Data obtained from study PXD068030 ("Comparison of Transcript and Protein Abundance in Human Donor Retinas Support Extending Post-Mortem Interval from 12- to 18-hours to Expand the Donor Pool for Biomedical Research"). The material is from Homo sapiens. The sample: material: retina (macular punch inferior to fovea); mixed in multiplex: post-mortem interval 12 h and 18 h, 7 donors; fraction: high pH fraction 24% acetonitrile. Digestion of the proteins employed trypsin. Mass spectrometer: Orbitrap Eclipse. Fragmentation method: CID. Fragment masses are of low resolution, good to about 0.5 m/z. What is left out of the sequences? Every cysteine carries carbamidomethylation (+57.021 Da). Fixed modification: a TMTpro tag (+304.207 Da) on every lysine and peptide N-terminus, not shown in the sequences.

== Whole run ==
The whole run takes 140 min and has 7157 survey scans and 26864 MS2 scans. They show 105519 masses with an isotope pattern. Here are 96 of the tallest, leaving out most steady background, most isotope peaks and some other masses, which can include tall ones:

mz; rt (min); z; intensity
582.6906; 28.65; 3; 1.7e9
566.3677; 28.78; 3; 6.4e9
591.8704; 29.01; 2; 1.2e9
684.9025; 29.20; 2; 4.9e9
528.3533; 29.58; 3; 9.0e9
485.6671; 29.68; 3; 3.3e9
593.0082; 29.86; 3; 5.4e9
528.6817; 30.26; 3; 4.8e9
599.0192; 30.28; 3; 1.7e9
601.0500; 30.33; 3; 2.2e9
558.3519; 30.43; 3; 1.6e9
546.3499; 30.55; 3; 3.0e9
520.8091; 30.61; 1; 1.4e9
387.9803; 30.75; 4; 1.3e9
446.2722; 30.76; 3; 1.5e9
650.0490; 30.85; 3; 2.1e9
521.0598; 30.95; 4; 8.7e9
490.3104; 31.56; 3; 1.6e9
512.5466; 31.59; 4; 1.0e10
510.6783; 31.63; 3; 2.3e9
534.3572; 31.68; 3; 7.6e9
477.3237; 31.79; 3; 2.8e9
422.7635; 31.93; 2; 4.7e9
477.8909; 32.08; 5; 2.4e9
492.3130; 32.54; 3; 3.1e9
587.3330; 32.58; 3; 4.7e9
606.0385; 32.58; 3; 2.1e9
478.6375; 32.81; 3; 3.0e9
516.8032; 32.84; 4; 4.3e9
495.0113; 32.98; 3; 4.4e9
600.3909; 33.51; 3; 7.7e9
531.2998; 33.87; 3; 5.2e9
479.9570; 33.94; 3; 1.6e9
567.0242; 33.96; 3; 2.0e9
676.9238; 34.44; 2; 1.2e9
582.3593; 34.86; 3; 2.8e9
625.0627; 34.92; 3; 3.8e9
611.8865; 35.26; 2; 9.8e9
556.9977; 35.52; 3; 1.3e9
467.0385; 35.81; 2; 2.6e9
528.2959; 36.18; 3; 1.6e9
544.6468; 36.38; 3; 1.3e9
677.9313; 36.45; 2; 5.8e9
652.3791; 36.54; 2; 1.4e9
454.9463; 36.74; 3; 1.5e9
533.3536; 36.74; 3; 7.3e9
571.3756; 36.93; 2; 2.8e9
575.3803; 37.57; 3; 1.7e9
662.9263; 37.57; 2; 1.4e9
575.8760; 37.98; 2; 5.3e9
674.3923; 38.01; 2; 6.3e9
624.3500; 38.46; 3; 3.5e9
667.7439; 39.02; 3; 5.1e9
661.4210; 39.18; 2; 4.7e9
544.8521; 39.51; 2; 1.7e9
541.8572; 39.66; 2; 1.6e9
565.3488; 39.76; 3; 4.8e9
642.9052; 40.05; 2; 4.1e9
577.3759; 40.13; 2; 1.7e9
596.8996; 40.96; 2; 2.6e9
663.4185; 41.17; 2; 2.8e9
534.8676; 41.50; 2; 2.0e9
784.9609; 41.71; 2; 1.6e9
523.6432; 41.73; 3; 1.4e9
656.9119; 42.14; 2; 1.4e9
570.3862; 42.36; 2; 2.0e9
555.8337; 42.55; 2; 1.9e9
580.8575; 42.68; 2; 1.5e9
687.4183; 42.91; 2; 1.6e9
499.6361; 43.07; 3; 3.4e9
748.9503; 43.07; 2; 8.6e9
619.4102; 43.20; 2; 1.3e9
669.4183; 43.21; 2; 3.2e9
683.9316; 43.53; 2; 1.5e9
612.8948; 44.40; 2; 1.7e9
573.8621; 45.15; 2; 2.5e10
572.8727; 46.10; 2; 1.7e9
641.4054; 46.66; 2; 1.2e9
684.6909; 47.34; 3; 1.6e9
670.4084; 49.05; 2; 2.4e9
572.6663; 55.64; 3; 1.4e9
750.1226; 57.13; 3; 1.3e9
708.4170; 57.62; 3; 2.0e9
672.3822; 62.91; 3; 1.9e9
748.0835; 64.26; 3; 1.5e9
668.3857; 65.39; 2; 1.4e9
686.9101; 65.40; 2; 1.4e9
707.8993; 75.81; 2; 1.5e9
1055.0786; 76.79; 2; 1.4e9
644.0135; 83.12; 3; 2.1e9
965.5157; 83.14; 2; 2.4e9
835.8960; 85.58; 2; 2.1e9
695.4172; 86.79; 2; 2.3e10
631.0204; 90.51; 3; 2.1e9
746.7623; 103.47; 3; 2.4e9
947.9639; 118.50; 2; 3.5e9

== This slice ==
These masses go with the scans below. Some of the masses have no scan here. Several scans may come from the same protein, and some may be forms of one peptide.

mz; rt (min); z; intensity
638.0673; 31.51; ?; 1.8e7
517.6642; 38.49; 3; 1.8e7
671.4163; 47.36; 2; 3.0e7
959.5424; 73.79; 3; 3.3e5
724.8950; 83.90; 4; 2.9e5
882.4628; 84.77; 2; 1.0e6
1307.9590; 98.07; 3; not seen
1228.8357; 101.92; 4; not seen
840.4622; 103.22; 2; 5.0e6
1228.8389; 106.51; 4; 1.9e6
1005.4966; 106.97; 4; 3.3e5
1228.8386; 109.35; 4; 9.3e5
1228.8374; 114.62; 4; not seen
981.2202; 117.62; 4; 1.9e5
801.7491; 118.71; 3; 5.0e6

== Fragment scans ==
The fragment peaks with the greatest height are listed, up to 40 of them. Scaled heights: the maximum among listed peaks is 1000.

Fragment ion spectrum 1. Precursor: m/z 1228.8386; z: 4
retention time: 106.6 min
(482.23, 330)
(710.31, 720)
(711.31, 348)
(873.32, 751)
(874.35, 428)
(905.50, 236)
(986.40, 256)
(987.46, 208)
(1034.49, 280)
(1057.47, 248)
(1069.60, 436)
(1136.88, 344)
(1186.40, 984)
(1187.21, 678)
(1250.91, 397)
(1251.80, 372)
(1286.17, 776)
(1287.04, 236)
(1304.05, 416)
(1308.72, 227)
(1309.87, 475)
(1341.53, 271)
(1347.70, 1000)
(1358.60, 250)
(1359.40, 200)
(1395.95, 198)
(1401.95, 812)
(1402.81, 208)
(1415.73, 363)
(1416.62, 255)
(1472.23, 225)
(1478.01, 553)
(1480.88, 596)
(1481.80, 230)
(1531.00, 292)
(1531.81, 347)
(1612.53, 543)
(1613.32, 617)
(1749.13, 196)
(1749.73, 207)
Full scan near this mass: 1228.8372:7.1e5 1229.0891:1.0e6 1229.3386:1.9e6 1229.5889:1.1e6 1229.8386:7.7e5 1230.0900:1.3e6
Candidates:
* VSDTVVEPYNATLSIHQLVENTDETYCIDNEALYDICFR picked at isotope +1 (60%)
* VSDTVVEPYNATLSIHQLVENTDETYCIDN[Deamidated]EALYDICFR (15%)
* VSDTVVEPYNATLSIHQLVEN[Deamidated]TDETYCIDNEALYDICFR (5%)
* VSDTVVEPYN[Deamidated]ATLSIHQLVENTDETYCIDNEALYDICFR (5%)
Fragment assignments under the best match: [(482.23, "y3+"), (710.31, "y5+"), (711.31, "y5+ isotope"), (873.32, "y6+"), (874.35, "y6+ isotope"), (905.50, "b6+"), (986.40, "y7+"), (1034.49, "b7+"), (1057.47, "y8+"), (1136.88, "b18++"), (1186.40, "b19++ or y9+"), (1250.91, "b20++"), (1358.60, "b22++"), (1415.73, "b23++ or y11+"), (1531.00, "b25++"), (1612.53, "b26++"), (1749.13, "b28++")]

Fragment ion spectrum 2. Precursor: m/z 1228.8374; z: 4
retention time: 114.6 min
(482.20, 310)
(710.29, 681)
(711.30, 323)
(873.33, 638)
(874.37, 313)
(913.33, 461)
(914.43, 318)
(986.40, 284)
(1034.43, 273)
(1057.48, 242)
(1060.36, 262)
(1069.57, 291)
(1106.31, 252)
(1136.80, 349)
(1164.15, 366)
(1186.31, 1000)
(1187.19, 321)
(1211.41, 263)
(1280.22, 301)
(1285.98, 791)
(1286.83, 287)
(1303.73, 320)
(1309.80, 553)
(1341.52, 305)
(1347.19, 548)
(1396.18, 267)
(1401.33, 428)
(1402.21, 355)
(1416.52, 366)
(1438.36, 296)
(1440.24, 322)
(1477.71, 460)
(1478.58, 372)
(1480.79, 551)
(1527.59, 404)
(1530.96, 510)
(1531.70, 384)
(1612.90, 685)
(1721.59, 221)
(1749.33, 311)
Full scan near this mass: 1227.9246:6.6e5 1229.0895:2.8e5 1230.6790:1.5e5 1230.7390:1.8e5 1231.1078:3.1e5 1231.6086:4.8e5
Candidates:
* VSDTVVEPYNATLSIHQLVEN[Deamidated]TDETYCIDNEALYDICFR (30%)
* VSDTVVEPYNATLSIHQLVENTDETYCIDN[Deamidated]EALYDICFR (15%)
* VSDTVVEPYNATLSIHQLVENTDETYCIDNEALYDICFR picked at isotope +1 (15%)
* VSDTVVEPYN[Deamidated]ATLSIHQLVENTDETYCIDNEALYDICFR (15%)
Fragment assignments under the best match: [(482.20, "y3+"), (710.29, "y5+"), (711.30, "y5+ isotope"), (873.33, "y6+"), (874.37, "y6+ isotope"), (986.40, "y7+"), (1034.43, "b7+"), (1057.48, "y8+"), (1136.80, "b18++"), (1186.31, "b19++ or y9+"), (1416.52, "b23++"), (1480.79, "b24++"), (1531.70, "b25++"), (1612.90, "b26++"), (1749.33, "b28++")]

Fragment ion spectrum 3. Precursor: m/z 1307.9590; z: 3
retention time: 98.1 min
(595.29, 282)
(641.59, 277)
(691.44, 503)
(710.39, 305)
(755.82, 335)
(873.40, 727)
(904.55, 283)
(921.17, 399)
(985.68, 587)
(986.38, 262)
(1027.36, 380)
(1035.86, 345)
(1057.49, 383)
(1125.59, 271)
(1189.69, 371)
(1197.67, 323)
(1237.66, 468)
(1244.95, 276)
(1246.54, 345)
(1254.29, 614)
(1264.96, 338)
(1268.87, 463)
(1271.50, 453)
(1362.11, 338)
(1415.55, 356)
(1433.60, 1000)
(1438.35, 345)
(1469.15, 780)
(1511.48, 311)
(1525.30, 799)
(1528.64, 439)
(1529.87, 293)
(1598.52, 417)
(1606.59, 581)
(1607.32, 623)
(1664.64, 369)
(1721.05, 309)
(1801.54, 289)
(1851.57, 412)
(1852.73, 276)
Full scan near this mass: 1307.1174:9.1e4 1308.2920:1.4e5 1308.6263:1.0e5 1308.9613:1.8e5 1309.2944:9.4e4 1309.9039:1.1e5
Candidates:
* NATLSIHQLVENTDETYCIDNEALYDICFR (99%)
Fragment assignments: [(595.29, "y4+"), (641.59, "b9++ or y10-H2O++"), (691.44, "b10++"), (710.39, "y5+"), (755.82, "b11++"), (873.40, "y6+"), (904.55, "b6+"), (921.17, "b14++"), (985.68, "b15++"), (986.38, "y7+"), (1035.86, "b16++"), (1057.49, "y8+"), (1197.67, "b18++"), (1244.95, "b19-H2O++"), (1254.29, "b19++"), (1271.50, "y20++"), (1415.55, "y11+"), (1433.60, "b22++"), (1469.15, "b23++"), (1525.30, "b24++"), (1528.64, "y12+"), (1606.59, "b25++"), (1664.64, "b26++"), (1721.05, "b27++"), (1851.57, "y14+"), (1852.73, "y14+ isotope")]

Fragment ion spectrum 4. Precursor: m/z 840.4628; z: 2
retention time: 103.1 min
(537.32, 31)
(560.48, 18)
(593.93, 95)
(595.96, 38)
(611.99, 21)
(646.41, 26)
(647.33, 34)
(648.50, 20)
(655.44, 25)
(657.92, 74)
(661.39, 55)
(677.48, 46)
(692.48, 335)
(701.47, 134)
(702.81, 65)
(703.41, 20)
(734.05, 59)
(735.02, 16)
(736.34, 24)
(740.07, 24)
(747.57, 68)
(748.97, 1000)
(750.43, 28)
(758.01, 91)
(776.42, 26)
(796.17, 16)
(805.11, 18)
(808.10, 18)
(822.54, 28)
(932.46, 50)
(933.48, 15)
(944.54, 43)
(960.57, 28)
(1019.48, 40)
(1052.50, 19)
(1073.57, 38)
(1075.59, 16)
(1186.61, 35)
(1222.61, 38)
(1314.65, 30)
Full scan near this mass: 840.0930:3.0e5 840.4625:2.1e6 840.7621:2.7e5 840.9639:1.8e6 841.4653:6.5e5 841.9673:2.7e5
Candidates:
* DGALSPVELQSLF (90%)
Fragment assignments: [(661.39, "b4+"), (736.34, "y6+"), (932.46, "y8+"), (933.48, "y8+ isotope"), (944.54, "b7+"), (1019.48, "y9+"), (1073.57, "b8+"), (1314.65, "b10+")]

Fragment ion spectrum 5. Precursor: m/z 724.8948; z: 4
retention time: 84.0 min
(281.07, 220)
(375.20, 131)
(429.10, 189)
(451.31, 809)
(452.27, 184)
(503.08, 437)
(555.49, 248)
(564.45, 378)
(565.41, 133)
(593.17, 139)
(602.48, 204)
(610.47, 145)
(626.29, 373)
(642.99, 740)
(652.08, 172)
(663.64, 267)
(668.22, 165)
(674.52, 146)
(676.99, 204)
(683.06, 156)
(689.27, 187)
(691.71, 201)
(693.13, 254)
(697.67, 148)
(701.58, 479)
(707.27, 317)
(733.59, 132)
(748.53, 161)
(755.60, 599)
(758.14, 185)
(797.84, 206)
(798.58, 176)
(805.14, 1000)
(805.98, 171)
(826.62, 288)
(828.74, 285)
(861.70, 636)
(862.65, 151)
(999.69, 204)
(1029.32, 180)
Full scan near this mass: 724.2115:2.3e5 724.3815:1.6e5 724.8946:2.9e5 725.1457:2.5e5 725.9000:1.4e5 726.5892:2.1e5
Candidates:
* VAVGQDDLTVVLNEEGICTQK (60%)
Fragment assignments: [(451.31, "y1+"), (452.27, "y1+ isotope"), (642.99, "b10-H2O++"), (652.08, "b10++"), (701.58, "b11++"), (748.53, "y10++"), (758.14, "b12++"), (797.84, "y11++"), (1029.32, "b17++")]

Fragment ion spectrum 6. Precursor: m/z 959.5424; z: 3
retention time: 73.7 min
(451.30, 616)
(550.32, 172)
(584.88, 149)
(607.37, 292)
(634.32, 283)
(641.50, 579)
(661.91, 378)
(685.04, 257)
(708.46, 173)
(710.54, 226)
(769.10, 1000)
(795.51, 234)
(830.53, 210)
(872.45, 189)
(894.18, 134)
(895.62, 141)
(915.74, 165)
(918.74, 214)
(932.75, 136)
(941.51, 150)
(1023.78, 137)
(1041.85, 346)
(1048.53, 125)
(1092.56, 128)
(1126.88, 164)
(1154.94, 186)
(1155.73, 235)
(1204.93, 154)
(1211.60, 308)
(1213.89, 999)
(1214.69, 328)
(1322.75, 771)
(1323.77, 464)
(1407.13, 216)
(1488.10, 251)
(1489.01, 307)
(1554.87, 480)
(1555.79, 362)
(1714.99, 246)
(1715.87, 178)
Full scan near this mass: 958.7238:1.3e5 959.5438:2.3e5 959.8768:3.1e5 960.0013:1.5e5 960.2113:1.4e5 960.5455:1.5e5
Candidates:
* EEAPVQPILSSVPTTEVSTGVK (90%)
Fragment assignments: [(451.30, "y1+"), (550.32, "y2+"), (584.88, "b8++"), (607.37, "y3+"), (634.32, "b3+"), (641.50, "b9++"), (661.91, "y10++"), (685.04, "b10++"), (708.46, "y4+"), (769.10, "b12-H2O++"), (795.51, "y5+"), (830.53, "b5+"), (918.74, "b15-H2O++"), (941.51, "b6-NH3+"), (1023.78, "y7+ or y17++"), (1041.85, "b17++"), (1126.88, "b19-H2O++"), (1204.93, "b21-H2O++"), (1213.89, "b21++"), (1322.75, "y10+"), (1323.77, "y10+ isotope"), (1554.87, "b12+"), (1555.79, "b12+ isotope")]

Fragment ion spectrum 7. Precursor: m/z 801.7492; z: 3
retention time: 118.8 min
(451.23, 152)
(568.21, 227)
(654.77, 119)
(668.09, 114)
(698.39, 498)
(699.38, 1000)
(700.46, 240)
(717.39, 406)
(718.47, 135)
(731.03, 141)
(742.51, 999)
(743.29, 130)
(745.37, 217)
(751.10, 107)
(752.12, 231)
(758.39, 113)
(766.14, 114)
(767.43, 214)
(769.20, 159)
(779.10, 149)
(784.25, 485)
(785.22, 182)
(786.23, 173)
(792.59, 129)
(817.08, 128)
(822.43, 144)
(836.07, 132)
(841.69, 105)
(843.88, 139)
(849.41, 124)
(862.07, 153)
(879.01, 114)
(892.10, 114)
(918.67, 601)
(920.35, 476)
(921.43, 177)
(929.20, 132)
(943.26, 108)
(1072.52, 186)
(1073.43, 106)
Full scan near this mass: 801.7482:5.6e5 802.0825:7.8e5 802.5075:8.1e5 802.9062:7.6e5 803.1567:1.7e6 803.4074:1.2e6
Candidates:
* IWIPEEPSQVPAALS[Phospho]PVW (85%)
Fragment assignments: [(568.21, "y4+"), (699.38, "b3-H2O+"), (700.46, "b3-H2O+ isotope"), (717.39, "b3+"), (718.47, "b3+ isotope"), (742.51, "b10++"), (769.20, "precursor-H3PO4+++"), (822.43, "y8-H3PO4+"), (862.07, "b13++"), (918.67, "b14++"), (920.35, "y8+"), (1072.52, "b6+"), (1073.43, "b6+ isotope")]

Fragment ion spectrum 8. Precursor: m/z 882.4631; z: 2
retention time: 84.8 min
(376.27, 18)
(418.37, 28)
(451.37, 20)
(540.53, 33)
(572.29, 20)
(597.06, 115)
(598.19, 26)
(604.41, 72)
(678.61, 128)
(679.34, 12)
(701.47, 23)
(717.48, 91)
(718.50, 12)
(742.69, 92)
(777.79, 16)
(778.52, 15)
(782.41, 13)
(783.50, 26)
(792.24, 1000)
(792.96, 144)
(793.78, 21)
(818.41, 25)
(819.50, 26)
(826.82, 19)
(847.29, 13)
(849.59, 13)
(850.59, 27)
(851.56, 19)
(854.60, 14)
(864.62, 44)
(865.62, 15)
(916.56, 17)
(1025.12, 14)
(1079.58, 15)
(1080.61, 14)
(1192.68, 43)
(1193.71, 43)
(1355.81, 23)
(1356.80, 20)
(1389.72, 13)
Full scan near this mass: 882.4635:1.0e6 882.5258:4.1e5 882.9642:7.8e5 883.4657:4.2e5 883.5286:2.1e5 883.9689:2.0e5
Candidates:
* APEVSQYIYQVY (90%)
Fragment assignments: [(572.29, "y4+"), (701.47, "b4+"), (916.56, "b6+"), (1079.58, "b7+"), (1192.68, "b8+"), (1355.81, "b9+"), (1356.80, "b9+ isotope")]

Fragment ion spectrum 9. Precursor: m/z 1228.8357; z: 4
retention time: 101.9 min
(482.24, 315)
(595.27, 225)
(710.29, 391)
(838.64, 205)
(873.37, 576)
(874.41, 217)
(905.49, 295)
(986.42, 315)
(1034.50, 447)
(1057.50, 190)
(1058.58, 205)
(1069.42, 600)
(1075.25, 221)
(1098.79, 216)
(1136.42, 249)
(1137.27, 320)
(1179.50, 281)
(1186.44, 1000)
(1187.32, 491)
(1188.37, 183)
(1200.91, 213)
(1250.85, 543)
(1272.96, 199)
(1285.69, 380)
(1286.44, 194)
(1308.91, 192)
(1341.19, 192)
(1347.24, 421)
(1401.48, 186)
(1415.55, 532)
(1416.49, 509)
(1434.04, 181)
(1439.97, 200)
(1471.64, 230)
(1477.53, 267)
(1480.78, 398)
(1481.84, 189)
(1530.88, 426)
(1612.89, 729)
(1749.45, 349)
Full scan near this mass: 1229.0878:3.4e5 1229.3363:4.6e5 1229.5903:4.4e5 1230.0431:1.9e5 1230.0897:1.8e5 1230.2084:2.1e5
Candidates:
* VSDTVVEPYNATLSIHQLVEN[Deamidated]TDETYCIDNEALYDICFR (35%)
* VSDTVVEPYN[Deamidated]ATLSIHQLVENTDETYCIDNEALYDICFR (25%)
* VSDTVVEPYNATLSIHQLVENTDETYCIDN[Deamidated]EALYDICFR (15%)
* VSDTVVEPYNATLSIHQ[Deamidated]LVENTDETYCIDNEALYDICFR (5%)
Fragment assignments under the best match: [(482.24, "y3+"), (595.27, "y4+"), (710.29, "y5+"), (873.37, "y6+"), (874.41, "y6+ isotope"), (905.49, "b6+"), (986.42, "y7+"), (1034.50, "b7+"), (1057.50, "y8+"), (1098.79, "y17++"), (1136.42, "b18++"), (1186.44, "y9+"), (1187.32, "y9+ isotope"), (1250.85, "b20++"), (1415.55, "y11+"), (1416.49, "y11+ isotope"), (1471.64, "b24-H2O++"), (1480.78, "b24++"), (1612.89, "b26++"), (1749.45, "b28++")]

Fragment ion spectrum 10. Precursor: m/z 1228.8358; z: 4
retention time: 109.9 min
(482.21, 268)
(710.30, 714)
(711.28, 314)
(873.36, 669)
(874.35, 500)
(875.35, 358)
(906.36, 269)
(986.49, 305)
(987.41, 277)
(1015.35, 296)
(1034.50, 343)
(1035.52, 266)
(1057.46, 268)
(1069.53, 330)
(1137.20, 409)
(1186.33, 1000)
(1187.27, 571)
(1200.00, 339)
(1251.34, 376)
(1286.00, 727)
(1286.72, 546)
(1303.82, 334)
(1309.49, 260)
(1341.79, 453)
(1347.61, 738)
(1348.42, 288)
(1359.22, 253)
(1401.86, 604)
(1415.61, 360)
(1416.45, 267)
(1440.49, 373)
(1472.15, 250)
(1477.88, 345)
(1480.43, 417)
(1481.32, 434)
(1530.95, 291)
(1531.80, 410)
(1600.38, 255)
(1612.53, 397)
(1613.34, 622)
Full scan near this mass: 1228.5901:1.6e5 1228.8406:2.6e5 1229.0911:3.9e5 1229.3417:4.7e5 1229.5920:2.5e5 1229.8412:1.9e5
Candidates:
* VSDTVVEPYN[Deamidated]ATLSIHQLVENTDETYCIDNEALYDICFR (30%)
* VSDTVVEPYNATLSIHQLVENTDETYCIDN[Deamidated]EALYDICFR (30%)
* VSDTVVEPYNATLSIHQLVEN[Deamidated]TDETYCIDNEALYDICFR (10%)
* VSDTVVEPYNATLSIHQ[Deamidated]LVENTDETYCIDNEALYDICFR (10%)
Fragment assignments under the best match: [(482.21, "y3+"), (710.30, "y5+"), (711.28, "y5+ isotope"), (873.36, "y6+"), (986.49, "y7+"), (1034.50, "b7+"), (1035.52, "b7+ isotope"), (1057.46, "y8+"), (1137.20, "b18++"), (1186.33, "y9+ or b19++"), (1251.34, "b20++"), (1415.61, "y11+"), (1472.15, "b24-NH3++ or b24-H2O++"), (1530.95, "b25++"), (1612.53, "b26++")]

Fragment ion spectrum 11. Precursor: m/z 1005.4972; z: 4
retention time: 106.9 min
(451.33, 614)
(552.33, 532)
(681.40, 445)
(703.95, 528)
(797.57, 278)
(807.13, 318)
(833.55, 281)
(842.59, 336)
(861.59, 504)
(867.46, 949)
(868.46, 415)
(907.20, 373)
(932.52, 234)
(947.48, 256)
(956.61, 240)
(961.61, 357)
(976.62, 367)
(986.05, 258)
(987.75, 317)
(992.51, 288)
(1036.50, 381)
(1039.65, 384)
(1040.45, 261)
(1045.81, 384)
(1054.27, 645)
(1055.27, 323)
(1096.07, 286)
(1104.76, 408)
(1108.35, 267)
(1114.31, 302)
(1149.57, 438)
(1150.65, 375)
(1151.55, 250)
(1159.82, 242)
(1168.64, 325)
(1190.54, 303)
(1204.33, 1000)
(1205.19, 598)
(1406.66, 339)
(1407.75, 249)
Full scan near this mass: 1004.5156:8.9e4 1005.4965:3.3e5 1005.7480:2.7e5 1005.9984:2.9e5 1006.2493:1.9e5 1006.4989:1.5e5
Candidates:
* FNLEEVLQEWEAEQGTQASNGDASTLGEETK (90%)
Fragment assignments: [(451.33, "y1+"), (552.33, "y2+"), (681.40, "y3+"), (807.13, "y13++"), (842.59, "y14++"), (867.46, "y5+"), (868.46, "y5+ isotope"), (1036.50, "b6+"), (1054.27, "b15++"), (1104.76, "b16++"), (1114.31, "y19++"), (1149.57, "y20++ or b7+"), (1159.82, "b17-H2O++"), (1168.64, "y8+"), (1204.33, "b18++"), (1406.66, "b9+"), (1407.75, "b9+ isotope")]

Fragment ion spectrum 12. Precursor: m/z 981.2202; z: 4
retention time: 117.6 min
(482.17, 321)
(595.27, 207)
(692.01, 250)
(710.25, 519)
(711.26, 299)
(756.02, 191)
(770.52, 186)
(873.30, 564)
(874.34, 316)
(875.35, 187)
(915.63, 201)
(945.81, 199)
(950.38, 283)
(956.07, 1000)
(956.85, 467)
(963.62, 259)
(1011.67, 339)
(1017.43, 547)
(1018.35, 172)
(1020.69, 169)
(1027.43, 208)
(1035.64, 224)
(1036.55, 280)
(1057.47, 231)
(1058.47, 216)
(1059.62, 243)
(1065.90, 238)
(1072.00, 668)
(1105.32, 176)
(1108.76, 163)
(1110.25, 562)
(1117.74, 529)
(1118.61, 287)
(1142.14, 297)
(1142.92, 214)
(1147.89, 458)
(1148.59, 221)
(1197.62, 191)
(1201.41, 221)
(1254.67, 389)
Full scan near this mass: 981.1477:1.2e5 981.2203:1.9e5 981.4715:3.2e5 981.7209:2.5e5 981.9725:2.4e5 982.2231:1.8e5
Same neutral mass as scan 3, in a different charge state, but 20 min later. The peaks in common include scan 3's b11++, y4+, y5+, y6+ and y8+.
Candidates:
* NATLSIHQLVENTDETYCIDNEALYDICFR (90%)
Fragment assignments: [(482.17, "y3+"), (595.27, "y4+"), (710.25, "y5+"), (711.26, "y5+ isotope"), (756.02, "b11++"), (873.30, "y6+"), (874.34, "y6+ isotope"), (1057.47, "y8+"), (1108.76, "b17-H2O++"), (1117.74, "b17++"), (1197.62, "b18++ or y19-H2O++")]

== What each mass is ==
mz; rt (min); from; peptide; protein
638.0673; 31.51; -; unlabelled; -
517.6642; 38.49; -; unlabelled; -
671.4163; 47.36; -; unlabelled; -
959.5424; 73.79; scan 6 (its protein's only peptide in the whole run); EEAPVQPILSSVPTTEVSTGVK; NSD3 (rests on one peptide)
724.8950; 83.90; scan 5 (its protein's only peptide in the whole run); VAVGQDDLTVVLNEEGICTQK (uncertain); VPS39, if the peptide is right (rests on one peptide)
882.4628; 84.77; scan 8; APEVSQYIYQVY; AP2B1
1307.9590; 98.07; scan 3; NATLSIHQLVENTDETYCIDNEALYDICFR; TUBB3
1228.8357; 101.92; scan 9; VSDTVVEPYNATLSIHQLVEN[Deamidated]TDETYCIDNEALYDICFR (site uncertain); TUBB3
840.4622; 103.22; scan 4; DGALSPVELQSLF; RHOT2
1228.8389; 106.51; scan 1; VSDTVVEPYNATLSIHQLVENTDETYCIDNEALYDICFR picked at isotope +1 (modification uncertain); TUBB3
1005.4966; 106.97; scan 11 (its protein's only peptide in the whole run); FNLEEVLQEWEAEQGTQASNGDASTLGEETK; RCOR3 (rests on one peptide)
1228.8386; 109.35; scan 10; VSDTVVEPYN[Deamidated]ATLSIHQLVENTDETYCIDNEALYDICFR (only a guess); TUBB3, if the peptide is right
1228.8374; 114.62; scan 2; VSDTVVEPYNATLSIHQLVEN[Deamidated]TDETYCIDNEALYDICFR (only a guess); TUBB3, if the peptide is right
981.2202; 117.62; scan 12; NATLSIHQLVENTDETYCIDNEALYDICFR; TUBB3
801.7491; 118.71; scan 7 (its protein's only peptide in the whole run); IWIPEEPSQVPAALS[Phospho]PVW; ARFGEF2 (rests on one peptide)

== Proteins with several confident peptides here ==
- Scans 1, 3, 9 and 12: 2 peptides of Tubulin beta-3 chain (TUBB3, Q13509). These scans cover residues 175-213 of its 450 residues. Scans 2 and 10 may belong here too.